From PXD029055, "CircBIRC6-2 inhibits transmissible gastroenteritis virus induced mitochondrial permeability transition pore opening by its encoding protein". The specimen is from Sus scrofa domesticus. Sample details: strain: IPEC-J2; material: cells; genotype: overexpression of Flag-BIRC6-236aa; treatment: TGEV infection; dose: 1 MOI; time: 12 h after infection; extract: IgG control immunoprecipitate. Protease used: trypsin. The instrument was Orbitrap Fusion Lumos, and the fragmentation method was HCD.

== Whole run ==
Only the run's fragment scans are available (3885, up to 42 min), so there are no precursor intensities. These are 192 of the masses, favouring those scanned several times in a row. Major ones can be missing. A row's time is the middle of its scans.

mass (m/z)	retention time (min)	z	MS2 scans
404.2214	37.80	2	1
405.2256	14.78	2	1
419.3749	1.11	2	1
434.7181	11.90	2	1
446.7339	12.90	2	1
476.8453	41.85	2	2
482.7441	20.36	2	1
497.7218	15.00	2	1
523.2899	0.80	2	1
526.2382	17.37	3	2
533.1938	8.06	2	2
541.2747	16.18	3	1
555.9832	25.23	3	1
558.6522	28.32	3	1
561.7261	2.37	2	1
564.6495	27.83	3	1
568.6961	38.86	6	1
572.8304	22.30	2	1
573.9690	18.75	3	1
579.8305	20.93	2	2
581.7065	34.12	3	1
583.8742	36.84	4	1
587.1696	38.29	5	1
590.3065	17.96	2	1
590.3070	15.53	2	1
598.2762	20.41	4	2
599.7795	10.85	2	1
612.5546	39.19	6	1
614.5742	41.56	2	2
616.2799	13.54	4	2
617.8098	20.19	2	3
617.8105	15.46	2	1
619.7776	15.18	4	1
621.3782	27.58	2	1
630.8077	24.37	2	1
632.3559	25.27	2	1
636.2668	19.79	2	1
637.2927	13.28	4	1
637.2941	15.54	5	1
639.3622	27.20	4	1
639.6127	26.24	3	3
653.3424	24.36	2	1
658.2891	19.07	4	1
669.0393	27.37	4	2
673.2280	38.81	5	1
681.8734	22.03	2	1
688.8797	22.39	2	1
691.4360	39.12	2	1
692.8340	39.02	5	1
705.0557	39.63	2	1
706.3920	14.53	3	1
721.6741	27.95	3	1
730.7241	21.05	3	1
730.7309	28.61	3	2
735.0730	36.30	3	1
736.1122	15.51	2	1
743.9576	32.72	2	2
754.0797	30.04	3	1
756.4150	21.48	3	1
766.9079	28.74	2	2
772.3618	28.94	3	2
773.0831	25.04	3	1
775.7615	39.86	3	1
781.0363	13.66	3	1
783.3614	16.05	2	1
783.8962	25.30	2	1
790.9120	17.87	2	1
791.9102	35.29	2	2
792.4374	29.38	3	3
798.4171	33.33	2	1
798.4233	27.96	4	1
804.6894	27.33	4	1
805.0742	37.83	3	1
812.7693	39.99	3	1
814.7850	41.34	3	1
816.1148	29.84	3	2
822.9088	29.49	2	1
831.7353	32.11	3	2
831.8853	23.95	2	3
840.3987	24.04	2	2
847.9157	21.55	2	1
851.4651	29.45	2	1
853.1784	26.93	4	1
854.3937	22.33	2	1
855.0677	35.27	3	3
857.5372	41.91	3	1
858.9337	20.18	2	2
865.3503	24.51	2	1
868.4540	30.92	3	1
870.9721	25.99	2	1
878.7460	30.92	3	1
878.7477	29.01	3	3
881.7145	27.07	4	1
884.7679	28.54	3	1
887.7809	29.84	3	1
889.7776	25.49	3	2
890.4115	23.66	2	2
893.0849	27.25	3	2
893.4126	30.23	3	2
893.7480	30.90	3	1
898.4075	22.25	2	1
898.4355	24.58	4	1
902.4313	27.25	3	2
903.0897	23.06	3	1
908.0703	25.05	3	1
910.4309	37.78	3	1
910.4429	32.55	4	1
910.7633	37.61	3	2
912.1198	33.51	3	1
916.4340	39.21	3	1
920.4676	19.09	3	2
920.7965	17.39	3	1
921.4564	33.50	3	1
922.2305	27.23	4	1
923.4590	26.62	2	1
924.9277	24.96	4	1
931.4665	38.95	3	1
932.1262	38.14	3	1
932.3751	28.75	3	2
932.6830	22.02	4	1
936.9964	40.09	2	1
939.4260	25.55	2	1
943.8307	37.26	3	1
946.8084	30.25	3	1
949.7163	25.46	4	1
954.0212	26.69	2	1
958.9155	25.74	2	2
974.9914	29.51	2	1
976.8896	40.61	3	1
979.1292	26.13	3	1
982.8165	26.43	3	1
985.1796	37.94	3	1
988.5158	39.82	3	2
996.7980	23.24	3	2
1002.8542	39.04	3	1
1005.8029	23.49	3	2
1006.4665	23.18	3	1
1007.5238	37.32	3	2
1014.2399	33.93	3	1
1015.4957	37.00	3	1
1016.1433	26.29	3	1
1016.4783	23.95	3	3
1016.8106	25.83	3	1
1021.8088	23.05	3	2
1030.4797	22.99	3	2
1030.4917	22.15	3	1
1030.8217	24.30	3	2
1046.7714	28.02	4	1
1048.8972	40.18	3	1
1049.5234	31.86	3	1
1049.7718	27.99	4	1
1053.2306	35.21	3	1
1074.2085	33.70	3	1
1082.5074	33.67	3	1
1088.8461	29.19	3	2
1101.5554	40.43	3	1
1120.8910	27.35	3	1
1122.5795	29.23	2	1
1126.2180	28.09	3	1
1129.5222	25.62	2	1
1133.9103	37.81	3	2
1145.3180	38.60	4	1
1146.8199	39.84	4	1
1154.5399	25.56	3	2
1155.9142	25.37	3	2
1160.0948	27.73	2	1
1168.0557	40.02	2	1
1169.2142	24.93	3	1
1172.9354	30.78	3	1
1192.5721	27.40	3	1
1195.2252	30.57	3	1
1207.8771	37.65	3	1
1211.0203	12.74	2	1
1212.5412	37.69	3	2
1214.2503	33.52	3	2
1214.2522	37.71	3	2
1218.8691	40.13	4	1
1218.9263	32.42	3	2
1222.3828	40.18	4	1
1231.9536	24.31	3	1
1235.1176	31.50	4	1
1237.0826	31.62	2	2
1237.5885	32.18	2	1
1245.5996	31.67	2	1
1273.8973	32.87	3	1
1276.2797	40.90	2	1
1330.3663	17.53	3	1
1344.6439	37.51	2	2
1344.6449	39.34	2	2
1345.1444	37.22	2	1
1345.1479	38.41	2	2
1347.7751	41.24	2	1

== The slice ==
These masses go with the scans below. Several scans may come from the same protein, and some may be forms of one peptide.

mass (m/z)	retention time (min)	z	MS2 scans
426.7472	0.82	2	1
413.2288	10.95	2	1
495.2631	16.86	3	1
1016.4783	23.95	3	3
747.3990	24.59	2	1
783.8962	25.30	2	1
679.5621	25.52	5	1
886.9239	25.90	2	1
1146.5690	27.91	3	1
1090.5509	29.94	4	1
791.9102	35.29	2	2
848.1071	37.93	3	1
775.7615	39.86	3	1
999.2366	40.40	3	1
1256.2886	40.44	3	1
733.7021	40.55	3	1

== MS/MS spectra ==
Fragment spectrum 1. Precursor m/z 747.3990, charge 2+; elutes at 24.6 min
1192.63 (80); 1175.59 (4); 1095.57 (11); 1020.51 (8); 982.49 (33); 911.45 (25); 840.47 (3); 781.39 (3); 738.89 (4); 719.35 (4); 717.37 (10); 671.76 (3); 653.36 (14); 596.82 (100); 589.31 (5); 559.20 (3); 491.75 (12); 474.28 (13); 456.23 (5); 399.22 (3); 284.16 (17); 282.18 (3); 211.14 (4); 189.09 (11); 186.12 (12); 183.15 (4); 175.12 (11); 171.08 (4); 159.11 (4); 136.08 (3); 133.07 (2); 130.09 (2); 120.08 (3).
Fragment annotation: none
Sequence: unknown

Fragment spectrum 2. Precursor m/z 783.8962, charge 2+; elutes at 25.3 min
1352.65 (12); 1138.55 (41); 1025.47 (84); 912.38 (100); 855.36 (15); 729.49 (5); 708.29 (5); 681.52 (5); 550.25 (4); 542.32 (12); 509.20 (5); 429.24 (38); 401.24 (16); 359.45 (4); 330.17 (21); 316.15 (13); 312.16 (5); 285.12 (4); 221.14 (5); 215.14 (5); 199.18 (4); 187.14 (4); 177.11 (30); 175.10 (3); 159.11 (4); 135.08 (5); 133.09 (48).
Fragment annotation: {"509.20": "y3 +C[+57.0215]C[+57.0215]R[+14.0157]", "708.29": "y5 +QA", "855.36": "y6 +F", "912.38": "y7 +G", "1025.47": "y8 +I", "1138.55": "y9 +I", "1352.65": "y11 +DV", "215.14": "b2 +IT", "330.17": "b3 +D", "429.24": "b4 +V", "542.32": "b5 +I", "312.16": "b3-18", "187.14": "a2", "401.24": "a4", "316.15": "int TDV"}
Sequence: ITDVIIGFQAC[+57.0215]C[+57.0215]R[+14.0157] 0.90
Protein: Myosin-9 (A0A480TYA2)

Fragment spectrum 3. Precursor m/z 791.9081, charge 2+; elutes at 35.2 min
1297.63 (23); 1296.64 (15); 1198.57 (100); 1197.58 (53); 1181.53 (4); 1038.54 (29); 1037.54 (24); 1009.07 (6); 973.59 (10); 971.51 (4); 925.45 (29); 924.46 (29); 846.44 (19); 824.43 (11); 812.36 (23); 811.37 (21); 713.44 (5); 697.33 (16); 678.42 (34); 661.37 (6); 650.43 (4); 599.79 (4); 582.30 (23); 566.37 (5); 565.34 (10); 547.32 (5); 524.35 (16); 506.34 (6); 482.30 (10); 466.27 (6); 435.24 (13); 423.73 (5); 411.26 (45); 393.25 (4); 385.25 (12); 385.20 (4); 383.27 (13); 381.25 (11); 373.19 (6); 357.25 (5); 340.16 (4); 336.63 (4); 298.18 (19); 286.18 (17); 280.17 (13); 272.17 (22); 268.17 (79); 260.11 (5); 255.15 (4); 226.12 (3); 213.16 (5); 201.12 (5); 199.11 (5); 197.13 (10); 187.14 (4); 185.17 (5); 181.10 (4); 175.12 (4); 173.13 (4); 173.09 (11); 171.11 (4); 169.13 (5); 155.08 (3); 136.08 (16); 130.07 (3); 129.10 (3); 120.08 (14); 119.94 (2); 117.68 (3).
Fragment annotation: {"175.12": "y1 +R", "272.17": "y2 +P", "435.24": "y3 +Y", "582.30": "y4 +F", "697.33": "y5 +D", "812.36": "y6 +S[+27.9949]", "925.45": "y7 +I", "1038.54": "y8 +L", "1198.57": "y9 +C[+57.0215]", "599.79": "y9^2", "1297.63": "y10 +V", "173.09": "b2 +AT", "286.18": "b3 +L", "385.25": "b4 +V", "255.15": "y2-17", "1181.53": "y9-17", "155.08": "b2-18", "268.17": "b3-18", "357.25": "a4", "185.17": "int LV-28", "213.16": "int LV", "260.11": "int VC[+57.0215]", "373.19": "int LVC[+57.0215]", "120.08": "Imm-F", "136.08": "Imm-Y"}
Sequence: ATLVC[+57.0215]LIS[+27.9949]DFYPR 0.90

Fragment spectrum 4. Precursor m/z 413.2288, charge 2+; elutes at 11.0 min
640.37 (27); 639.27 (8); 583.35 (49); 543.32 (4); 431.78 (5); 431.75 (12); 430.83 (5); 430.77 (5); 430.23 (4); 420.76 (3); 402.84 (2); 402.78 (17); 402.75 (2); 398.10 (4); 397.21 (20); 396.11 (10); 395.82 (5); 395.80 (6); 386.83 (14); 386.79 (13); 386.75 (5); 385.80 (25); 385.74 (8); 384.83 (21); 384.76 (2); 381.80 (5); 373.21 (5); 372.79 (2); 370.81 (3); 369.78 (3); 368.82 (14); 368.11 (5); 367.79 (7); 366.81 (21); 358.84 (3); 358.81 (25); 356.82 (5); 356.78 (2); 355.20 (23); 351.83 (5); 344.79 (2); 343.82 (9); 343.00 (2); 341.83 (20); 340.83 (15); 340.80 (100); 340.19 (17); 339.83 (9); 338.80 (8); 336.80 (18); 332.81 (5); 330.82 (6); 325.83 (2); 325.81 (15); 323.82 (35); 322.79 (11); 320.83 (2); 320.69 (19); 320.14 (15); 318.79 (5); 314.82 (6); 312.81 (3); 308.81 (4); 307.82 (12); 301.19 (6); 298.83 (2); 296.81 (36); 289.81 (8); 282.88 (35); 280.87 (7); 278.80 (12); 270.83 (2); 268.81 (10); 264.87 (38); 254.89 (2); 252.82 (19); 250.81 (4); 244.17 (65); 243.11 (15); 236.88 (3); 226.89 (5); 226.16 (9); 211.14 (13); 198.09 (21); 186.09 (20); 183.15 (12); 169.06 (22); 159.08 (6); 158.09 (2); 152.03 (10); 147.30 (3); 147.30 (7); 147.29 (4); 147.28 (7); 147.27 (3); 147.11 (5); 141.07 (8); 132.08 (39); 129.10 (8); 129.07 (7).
Fragment annotation: {"147.11": "y1 +K", "373.21": "y3 +PE", "430.23": "y4 +G", "640.37": "y6 +LP", "320.69": "y6^2", "186.09": "b2 +QG", "129.10": "y1-18", "355.20": "y3-18", "169.06": "b2-17", "158.09": "a2"}
Sequence: QGLPGPEK 0.70; else QGLPGEPK 0.10; else none of these 0.20
These differ by one swap of neighbours.
Protein: SH3 and multiple ankyrin repeat domains protein 3 (A0A8D1INV5), if the peptide is right

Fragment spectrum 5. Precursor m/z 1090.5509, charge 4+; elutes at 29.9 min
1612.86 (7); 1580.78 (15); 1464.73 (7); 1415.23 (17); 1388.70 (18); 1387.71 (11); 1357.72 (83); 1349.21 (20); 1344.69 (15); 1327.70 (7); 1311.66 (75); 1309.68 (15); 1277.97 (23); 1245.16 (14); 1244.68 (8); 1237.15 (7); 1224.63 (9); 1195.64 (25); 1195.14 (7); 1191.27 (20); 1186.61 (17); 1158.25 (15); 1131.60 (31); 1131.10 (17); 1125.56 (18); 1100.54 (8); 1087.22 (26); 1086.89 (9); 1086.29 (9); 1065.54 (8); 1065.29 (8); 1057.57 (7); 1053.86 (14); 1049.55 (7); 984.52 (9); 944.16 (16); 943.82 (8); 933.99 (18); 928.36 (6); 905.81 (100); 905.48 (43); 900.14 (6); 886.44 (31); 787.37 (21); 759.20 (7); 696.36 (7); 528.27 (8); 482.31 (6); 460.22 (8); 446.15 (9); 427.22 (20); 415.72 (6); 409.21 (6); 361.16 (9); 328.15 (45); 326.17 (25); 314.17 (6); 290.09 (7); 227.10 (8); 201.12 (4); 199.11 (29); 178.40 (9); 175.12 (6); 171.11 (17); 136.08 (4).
Fragment annotation: {"175.12": "y1 +R", "482.31": "y4 +PPL", "1057.57": "y17^2", "1131.10": "y18^2 +F", "1195.14": "y19^2 +Q", "1244.68": "y20^2 +V", "1357.72": "y22^2 +PE", "905.48": "y22^3", "1415.23": "y23^2 +D", "943.82": "y23^3", "1053.86": "y26^3 +SQD", "1086.89": "y27^3 +V", "1158.25": "y29^3 +VD", "1191.27": "y30^3 +V", "199.11": "b2 +TP", "328.15": "b3 +E", "427.22": "b4 +V", "528.27": "b5 +T", "787.37": "b7 +C[+57.0215]V", "886.44": "b8 +V", "1100.54": "b10 +VD", "1349.21": "y22-17^2", "409.21": "b4-18", "171.11": "a2", "201.12": "int VT", "227.10": "int PE", "314.17": "int VVD", "326.17": "int PEV", "361.16": "int VTC[+57.0215]", "446.15": "int SQDD", "460.22": "int VTC[+57.0215]V", "136.08": "Imm-Y", "905.81": "y22^3 13C", "944.16": "y23^3 13C", "1087.22": "y27^3 13C", "1131.60": "y18^2 13C", "1195.64": "y19^2 13C"}
Sequence: TPEVTC[+57.0215]VVVDVSQDDPEVQFTWYINNEQVRTARPPLR at M+1 0.80; else TPEVTC[+57.0215]VVVDVSQ[+0.9840]DDPEVQFTWYINNEQVRTARPPLR 0.10
A deamidated peptide is hard to tell from a heavier isotope of the unmodified one.

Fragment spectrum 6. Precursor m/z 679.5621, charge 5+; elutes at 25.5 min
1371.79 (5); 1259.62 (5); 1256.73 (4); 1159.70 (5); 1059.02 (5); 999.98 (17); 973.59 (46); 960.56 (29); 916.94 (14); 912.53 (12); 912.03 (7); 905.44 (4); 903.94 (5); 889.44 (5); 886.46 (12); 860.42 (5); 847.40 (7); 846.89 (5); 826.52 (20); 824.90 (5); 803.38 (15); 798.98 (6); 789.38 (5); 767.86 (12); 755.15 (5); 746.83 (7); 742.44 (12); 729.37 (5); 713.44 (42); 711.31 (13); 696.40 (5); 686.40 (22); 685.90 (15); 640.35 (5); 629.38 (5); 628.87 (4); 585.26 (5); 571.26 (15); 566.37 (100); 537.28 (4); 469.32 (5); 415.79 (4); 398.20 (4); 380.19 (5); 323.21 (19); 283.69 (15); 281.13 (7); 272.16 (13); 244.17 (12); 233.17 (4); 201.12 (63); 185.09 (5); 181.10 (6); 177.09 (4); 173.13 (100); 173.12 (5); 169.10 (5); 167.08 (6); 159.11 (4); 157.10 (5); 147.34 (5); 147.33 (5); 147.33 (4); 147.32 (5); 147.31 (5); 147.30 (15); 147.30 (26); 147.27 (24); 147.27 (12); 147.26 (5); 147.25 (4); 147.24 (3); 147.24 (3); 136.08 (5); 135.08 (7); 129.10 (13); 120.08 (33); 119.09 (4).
Fragment annotation: {"244.17": "y2 +PK", "469.32": "y4 +PK", "566.37": "y5 +P", "283.69": "y5^2", "713.44": "y6 +F", "826.52": "y7 +I", "973.59": "y8 +F", "129.10": "y1-18", "696.40": "y6-17", "323.21": "int KPP", "120.08": "Imm-F"}
Sequence: RVGTKTKPPC[+57.0215]PIC[+57.0215]PAC[+57.0215]EGPGPSAFIFPPKPK at M+2 0.60; else none of these 0.40
Protein: Ig-like domain-containing protein (A0A4X1U2H9), if the peptide is right

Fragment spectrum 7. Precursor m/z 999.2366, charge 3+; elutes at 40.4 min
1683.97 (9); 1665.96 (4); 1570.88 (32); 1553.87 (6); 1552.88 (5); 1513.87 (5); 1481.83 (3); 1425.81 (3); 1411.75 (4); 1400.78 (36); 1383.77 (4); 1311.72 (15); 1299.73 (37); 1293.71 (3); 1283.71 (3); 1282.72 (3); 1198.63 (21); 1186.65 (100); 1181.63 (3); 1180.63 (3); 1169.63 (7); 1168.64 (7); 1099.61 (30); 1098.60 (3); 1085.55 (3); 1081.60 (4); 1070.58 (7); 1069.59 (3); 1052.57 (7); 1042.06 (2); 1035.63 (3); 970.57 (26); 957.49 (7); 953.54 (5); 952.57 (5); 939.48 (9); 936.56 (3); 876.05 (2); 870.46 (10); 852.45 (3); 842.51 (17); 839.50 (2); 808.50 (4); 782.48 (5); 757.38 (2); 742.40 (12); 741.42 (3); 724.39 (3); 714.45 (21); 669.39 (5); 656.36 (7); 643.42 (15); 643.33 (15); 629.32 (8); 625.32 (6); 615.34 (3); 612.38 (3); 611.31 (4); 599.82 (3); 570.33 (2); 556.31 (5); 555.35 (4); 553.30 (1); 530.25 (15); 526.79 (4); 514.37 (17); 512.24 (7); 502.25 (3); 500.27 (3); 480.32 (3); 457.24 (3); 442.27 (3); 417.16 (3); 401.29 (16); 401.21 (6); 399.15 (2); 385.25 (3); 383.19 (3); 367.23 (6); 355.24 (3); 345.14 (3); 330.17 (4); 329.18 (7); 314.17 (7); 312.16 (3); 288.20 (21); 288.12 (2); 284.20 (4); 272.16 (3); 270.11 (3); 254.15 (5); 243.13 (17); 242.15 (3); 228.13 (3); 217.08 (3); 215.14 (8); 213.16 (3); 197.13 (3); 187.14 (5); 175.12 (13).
Fragment annotation: {"175.12": "y1 +R", "288.20": "y2 +L", "401.29": "y3 +I", "514.37": "y4 +L", "643.42": "y5 +E", "714.45": "y6 +A", "842.51": "y7 +Q", "970.57": "y8 +Q", "1099.61": "y9 +E", "1186.65": "y10 +S", "1299.73": "y11 +I", "1400.78": "y12 +T", "1513.87": "y13 +L", "1570.88": "y14 +G", "1683.97": "y15 +L", "243.13": "b2 +IE", "314.17": "b3 +A", "401.21": "b4 +S", "530.25": "b5 +E", "643.33": "b6 +I", "742.40": "b7 +V", "870.46": "b8 +Q", "957.49": "b9 +S", "1070.58": "b10 +L", "1198.63": "b11 +Q", "1311.72": "b12 +I", "1481.83": "b14 +LG", "953.54": "y8-17", "1081.60": "y9-18", "1168.64": "y10-18", "1169.63": "y10-17", "1282.72": "y11-17", "1552.88": "y14-18", "1553.87": "y14-17", "1665.96": "y15-18", "383.19": "b4-18", "512.24": "b5-18", "625.32": "b6-18", "724.39": "b7-18", "852.45": "b8-18", "939.48": "b9-18", "1052.57": "b10-18", "1180.63": "b11-18", "1293.71": "b12-18", "215.14": "a2", "502.25": "a5", "615.34": "a6", "213.16": "int IV", "217.08": "int SE", "228.13": "int VQ", "242.15": "int LQ", "254.15": "int GLT-18", "270.11": "int EAS-18", "272.16": "int GLT", "284.20": "int ILG", "288.12": "int EAS", "312.16": "int SEI-18", "329.18": "int QSL", "330.17": "int SEI", "345.14": "int SEQ", "355.24": "int LQI", "385.25": "int LGLT", "417.16": "int EASE", "442.27": "int SLQI", "457.24": "int QSLQ", "1181.63": "b11-18 13C", "1283.71": "y11-17 13C"}
Sequence: IEASEIVQSLQILGLTISEQQAELILR at M+1 0.99
Protein: Mitochondrial adenyl nucleotide antiporter SLC25A24 (SLC25A24, F6Q4L6)

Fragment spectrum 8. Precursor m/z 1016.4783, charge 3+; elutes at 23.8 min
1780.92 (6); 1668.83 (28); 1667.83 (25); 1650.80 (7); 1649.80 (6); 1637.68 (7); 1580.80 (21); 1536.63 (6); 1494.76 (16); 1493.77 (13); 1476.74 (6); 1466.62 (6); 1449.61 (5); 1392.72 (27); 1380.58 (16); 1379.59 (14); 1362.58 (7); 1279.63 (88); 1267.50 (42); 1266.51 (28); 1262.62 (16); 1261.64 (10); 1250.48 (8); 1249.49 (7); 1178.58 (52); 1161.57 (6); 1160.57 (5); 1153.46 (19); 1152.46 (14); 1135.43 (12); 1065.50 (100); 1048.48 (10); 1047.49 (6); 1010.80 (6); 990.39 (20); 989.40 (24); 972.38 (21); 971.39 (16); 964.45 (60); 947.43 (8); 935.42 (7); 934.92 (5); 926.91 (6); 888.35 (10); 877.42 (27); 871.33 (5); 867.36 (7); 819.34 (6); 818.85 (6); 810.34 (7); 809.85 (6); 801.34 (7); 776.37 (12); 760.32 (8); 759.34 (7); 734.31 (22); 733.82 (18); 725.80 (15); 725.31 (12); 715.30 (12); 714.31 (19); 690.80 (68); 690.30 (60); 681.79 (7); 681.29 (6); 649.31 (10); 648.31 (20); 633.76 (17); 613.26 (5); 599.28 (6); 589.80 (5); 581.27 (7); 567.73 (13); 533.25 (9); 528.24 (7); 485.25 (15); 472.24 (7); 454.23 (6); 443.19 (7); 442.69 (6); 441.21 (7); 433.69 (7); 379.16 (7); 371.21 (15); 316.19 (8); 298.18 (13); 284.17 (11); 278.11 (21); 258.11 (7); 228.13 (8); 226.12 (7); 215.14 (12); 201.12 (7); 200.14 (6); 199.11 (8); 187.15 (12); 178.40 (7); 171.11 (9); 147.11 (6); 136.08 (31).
Fragment annotation: {"147.11": "y1 +K", "1065.50": "y9", "533.25": "y9^2", "1178.58": "y10 +L", "589.80": "y10^2", "1279.63": "y11 +T", "1047.49": "y9-18", "1048.48": "y9-17", "1160.57": "y10-18", "1161.57": "y10-17"}
Sequence: C[+57.0215]LSPNVTSC[+57.0215]IC[+57.0215]TINFTLEQSFENPSK at M+1 0.40; else none of these 0.60
Protein: Cell cycle control protein (TMEM30A, A0A4X1UY67), if the peptide is right

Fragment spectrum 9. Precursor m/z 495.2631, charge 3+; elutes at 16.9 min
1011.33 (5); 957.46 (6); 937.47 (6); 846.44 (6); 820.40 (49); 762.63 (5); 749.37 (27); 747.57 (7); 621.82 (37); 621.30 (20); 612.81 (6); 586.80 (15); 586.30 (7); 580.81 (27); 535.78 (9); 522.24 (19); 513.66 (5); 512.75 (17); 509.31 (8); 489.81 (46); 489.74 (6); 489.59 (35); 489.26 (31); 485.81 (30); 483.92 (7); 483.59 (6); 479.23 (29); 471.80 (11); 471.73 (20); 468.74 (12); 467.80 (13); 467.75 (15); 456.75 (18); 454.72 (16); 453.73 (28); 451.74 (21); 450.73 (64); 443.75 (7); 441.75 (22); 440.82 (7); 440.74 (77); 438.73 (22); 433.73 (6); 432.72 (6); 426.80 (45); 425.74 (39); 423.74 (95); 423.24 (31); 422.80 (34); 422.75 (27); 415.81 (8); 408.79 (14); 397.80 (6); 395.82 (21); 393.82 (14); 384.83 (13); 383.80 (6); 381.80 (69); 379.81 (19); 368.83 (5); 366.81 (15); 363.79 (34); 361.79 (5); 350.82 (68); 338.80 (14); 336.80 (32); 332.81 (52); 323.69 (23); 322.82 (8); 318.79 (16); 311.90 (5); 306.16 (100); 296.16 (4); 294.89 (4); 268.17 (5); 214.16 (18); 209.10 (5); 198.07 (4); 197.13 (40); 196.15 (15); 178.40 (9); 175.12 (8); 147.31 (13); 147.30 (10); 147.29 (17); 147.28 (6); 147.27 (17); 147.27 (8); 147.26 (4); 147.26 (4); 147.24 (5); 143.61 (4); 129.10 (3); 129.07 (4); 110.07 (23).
Fragment annotation: {"175.12": "y1 +R", "306.16": "y2 +M", "522.24": "y4 +TD", "621.30": "y5 +V", "749.37": "y6 +Q", "820.40": "y7 +A", "957.46": "y8 +H", "479.23": "y8^2", "535.78": "y9^2 +L", "586.30": "y10^2 +T", "621.82": "y11^2 +A", "612.81": "y11-18^2", "296.16": "b3-17", "509.31": "b5-18", "323.69": "b6-18^2", "846.44": "b8-17", "423.24": "b8-18^2", "580.81": "b11-18^2", "214.16": "a2", "489.26": "precursor-18^3", "110.07": "Imm-H", "489.59": "precursor-18^3 13C"}
Sequence: QIATLHAQVTDMR 0.99
Protein: Myosin-9 (A0A480TYA2)

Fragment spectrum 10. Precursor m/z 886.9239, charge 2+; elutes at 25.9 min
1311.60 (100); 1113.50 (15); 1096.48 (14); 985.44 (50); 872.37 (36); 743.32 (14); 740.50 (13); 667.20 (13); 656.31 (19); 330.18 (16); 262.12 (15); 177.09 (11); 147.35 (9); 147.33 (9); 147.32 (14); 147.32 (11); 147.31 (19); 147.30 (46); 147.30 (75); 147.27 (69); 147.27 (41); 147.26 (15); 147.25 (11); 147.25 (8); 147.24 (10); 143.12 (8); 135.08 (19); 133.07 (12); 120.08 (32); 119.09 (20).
Fragment annotation: {"743.32": "y5", "872.37": "y6 +E", "985.44": "y7 +L", "1113.50": "y8 +Q", "1311.60": "y10 +PT", "656.31": "y10^2", "1096.48": "y8-17", "330.18": "b3-18", "120.08": "Imm-F"}
Sequence: LSFNPTQLEEQC[+57.0215]H[+57.0215]I 0.25; else LSFNPTQLEE[+57.0215]QC[+57.0215]HI 0.15; else none of these 0.60
The peaks do not settle the modification site.
Protein: Beta-lactoglobulin (LGB, P02754, Bos taurus), a common contaminant, if the peptide is right

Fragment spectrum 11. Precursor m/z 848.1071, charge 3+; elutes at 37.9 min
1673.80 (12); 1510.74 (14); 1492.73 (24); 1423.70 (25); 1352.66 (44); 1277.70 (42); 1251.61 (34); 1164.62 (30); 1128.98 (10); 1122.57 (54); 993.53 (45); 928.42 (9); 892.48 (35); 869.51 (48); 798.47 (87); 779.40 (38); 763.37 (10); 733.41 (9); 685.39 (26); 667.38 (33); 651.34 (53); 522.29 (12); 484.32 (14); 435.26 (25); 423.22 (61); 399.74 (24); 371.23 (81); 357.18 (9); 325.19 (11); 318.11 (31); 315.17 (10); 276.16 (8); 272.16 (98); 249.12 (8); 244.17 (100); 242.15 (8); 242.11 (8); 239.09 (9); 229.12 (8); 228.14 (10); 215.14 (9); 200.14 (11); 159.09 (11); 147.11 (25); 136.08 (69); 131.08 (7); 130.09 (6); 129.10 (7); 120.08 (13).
Fragment annotation: {"147.11": "y1 +K", "276.16": "y2 +E", "423.22": "y3 +F", "522.29": "y4 +V", "651.34": "y5 +E", "779.40": "y6 +Q", "892.48": "y7 +L", "993.53": "y8 +T", "1122.57": "y9 +E", "1251.61": "y10 +E", "1352.66": "y11 +T", "1423.70": "y12 +A", "1510.74": "y13 +S", "1673.80": "y14 +Y", "272.16": "b2 +[+57.0215]-TL", "371.23": "b3 +V", "484.32": "b4 +L", "685.39": "b6 +SN", "798.47": "b7 +L", "869.51": "b8 +A", "129.10": "y1-18", "130.09": "y1-17", "1492.73": "y13-18", "667.38": "b6-18", "131.08": "a1", "244.17": "a2", "200.14": "int NL-28", "215.14": "int TL", "228.14": "int NL", "229.12": "int EV", "242.15": "int LQ", "315.17": "int LSN", "357.18": "int QEV", "120.08": "Imm-F", "136.08": "Imm-Y"}
Sequence: [+57.0215]-TLVLSNLAYSATEETLQEVFEK 0.55; else none of these 0.45
Protein: Nucleolin (A0A480E602), if the peptide is right

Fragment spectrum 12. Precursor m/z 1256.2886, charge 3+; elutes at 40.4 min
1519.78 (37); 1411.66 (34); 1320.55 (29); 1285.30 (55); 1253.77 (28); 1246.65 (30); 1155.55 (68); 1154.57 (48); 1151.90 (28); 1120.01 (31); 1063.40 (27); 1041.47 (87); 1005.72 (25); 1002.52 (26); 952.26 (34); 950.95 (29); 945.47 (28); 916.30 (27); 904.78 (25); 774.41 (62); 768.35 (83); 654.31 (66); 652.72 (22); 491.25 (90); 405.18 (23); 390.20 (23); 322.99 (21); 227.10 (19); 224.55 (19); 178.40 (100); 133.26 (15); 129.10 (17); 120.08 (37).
Fragment annotation: {"390.20": "y3 +NEK", "491.25": "y4 +T", "654.31": "y5 +Y", "768.35": "y6 +N", "1041.47": "y8 +C[+57.0215]I", "1154.57": "y9 +L", "1411.66": "y11 +EQ", "774.41": "b8", "1002.52": "b10 +LD", "1519.78": "b15", "129.10": "y1-18", "405.18": "int FEQ", "120.08": "Imm-F"}
Sequence: QGASFLGILDIAGFEIFEVNSFEQLC[+57.0215]INYTNEK 0.85; else none of these 0.15

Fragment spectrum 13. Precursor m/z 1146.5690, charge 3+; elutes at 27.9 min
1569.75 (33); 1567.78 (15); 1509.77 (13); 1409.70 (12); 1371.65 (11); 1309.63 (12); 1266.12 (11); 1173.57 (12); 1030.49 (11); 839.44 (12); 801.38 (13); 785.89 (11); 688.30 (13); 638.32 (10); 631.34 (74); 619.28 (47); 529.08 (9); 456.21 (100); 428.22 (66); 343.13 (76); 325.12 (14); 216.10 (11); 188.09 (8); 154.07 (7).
Fragment annotation: none
Sequence: no confident match

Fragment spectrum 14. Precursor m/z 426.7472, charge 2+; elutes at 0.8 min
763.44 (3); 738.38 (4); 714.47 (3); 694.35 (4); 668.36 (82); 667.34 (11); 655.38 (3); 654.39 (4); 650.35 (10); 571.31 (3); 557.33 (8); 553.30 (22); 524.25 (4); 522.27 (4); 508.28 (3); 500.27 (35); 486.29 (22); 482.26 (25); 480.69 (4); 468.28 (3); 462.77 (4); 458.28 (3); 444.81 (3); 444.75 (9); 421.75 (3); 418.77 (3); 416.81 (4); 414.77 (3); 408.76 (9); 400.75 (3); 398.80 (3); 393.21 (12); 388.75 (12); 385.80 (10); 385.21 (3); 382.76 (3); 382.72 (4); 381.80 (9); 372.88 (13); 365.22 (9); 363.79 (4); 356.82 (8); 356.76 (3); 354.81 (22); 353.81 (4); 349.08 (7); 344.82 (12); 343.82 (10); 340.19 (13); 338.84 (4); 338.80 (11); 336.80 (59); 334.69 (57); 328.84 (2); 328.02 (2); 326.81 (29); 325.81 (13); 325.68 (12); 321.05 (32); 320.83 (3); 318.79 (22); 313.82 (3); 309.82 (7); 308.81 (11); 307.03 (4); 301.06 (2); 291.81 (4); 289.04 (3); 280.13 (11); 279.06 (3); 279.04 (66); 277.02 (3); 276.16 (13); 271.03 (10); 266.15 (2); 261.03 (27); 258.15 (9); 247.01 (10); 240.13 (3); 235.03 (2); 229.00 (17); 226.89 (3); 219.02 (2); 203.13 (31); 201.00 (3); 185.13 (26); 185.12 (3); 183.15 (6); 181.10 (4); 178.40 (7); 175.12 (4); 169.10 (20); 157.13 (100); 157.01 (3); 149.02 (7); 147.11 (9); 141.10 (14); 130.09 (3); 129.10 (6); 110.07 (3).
Fragment annotation: none
Sequence: unknown

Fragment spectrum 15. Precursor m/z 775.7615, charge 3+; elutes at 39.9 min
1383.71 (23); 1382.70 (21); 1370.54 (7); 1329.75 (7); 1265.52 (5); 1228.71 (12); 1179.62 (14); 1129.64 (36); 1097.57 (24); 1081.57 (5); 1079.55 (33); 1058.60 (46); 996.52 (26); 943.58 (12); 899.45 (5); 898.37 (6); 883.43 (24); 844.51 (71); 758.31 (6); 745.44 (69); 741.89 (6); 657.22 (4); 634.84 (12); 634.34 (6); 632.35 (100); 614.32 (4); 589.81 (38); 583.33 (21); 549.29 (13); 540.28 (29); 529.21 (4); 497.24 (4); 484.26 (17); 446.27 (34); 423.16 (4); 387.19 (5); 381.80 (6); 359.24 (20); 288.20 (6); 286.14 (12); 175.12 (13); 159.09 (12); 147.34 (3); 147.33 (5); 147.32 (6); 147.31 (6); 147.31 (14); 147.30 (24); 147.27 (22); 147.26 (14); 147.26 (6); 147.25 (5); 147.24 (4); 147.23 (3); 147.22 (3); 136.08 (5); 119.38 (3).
Fragment annotation: {"175.12": "y1 +R", "288.20": "y2 +L", "359.24": "y3 +A", "446.27": "y4 +S", "632.35": "y5 +W", "745.44": "y6 +L", "844.51": "y7 +V", "943.58": "y8 +V", "1058.60": "y9 +D", "1129.64": "y10 +A", "1228.71": "y11 +V", "1329.75": "y12 +T", "484.26": "b4", "583.33": "b5 +V", "883.43": "b8 +GNE", "996.52": "b9 +L", "1097.57": "b10 +T", "1382.70": "b13 +VAD", "1079.55": "b10-18", "286.14": "int VAD", "387.19": "int TVAD", "159.09": "Imm-W", "1383.71": "b13 13C"}
Sequence: SPWLVGNELTVADVVLWSALR 0.99
Protein: Aminoacyl tRNA synthase complex-interacting multifunctional protein 2 (AIMP2, A0A8D1QVJ3)

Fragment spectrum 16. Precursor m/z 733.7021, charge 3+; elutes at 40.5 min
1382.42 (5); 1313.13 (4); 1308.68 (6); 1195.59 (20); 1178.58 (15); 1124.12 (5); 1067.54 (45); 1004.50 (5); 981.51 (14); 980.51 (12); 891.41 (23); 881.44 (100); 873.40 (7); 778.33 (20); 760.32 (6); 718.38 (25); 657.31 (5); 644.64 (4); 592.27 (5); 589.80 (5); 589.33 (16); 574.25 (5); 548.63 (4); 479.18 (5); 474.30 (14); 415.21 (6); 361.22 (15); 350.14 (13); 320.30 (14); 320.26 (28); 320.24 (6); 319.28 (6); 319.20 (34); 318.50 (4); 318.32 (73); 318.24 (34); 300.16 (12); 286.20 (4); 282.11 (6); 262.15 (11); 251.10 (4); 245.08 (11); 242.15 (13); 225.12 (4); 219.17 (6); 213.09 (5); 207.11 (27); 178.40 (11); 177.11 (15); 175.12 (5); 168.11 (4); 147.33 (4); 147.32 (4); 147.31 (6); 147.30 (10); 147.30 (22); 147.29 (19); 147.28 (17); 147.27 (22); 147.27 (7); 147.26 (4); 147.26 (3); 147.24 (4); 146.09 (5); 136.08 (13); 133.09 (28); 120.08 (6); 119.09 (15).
Fragment annotation: {"175.12": "y1 +R", "262.15": "y2 +S", "361.22": "y3 +V", "474.30": "y4 +L", "589.33": "y5 +D", "718.38": "y6 +E", "881.44": "y7 +Y", "980.51": "y8 +V", "1067.54": "y9 +S", "1195.59": "y10 +Q", "1308.68": "y11 +I", "350.14": "b3 +SFD", "479.18": "b4 +E", "592.27": "b5 +L", "778.33": "b7 +GE", "891.41": "b8 +I", "1004.50": "b9 +I", "1178.58": "y10-17", "574.25": "b5-18", "760.32": "b7-18", "873.40": "b8-18", "207.11": "a2", "242.15": "int IQ", "245.08": "int DE", "300.16": "int ELG", "120.08": "Imm-F", "136.08": "Imm-Y", "981.51": "y8 13C"}
Sequence: SFDELGEIIQSVYEDLVSR 0.99
Protein: ATP-citrate synthase (ACLY, A0A0B8RW53)

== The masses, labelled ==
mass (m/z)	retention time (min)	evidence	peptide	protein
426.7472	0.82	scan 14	unlabelled	-
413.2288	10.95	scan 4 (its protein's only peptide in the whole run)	QGLPGPEK (uncertain)	SH3 and multiple ankyrin repeat domains protein 3 (A0A8D1INV5), if the peptide is right (rests on one peptide)
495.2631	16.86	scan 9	QIATLHAQVTDMR	Myosin-9 (A0A480TYA2)
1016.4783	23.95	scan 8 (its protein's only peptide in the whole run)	C[+57.0215]LSPNVTSC[+57.0215]IC[+57.0215]TINFTLEQSFENPSK at M+1 (only a guess)	TMEM30A, if the peptide is right (rests on one peptide)
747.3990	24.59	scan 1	unlabelled	-
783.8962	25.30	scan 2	ITDVIIGFQAC[+57.0215]C[+57.0215]R[+14.0157]	Myosin-9 (A0A480TYA2)
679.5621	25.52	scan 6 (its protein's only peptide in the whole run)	RVGTKTKPPC[+57.0215]PIC[+57.0215]PAC[+57.0215]EGPGPSAFIFPPKPK at M+2 (uncertain)	Ig-like domain-containing protein (A0A4X1U2H9), if the peptide is right (rests on one peptide)
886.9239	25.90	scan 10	LSFNPTQLEEQC[+57.0215]H[+57.0215]I (only a guess)	LGB of Bos taurus, a contaminant, if the peptide is right
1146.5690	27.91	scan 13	unlabelled	-
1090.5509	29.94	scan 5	TPEVTC[+57.0215]VVVDVSQDDPEVQFTWYINNEQVRTARPPLR at M+1 (uncertain)	-
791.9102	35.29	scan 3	ATLVC[+57.0215]LIS[+27.9949]DFYPR	-
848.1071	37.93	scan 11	[+57.0215]-TLVLSNLAYSATEETLQEVFEK (uncertain)	Nucleolin (A0A480E602), if the peptide is right
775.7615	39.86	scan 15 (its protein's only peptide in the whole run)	SPWLVGNELTVADVVLWSALR	AIMP2 (rests on one peptide)
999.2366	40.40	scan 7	IEASEIVQSLQILGLTISEQQAELILR at M+1	SLC25A24
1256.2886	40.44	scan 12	QGASFLGILDIAGFEIFEVNSFEQLC[+57.0215]INYTNEK	-
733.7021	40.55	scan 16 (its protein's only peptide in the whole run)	SFDELGEIIQSVYEDLVSR	ACLY (rests on one peptide)

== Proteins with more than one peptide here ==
- Scans 2 and 9: 2 peptides of Myosin-9 (A0A480TYA2). These scans cover residues 779-791 and 1358-1370 of its 1960 residues.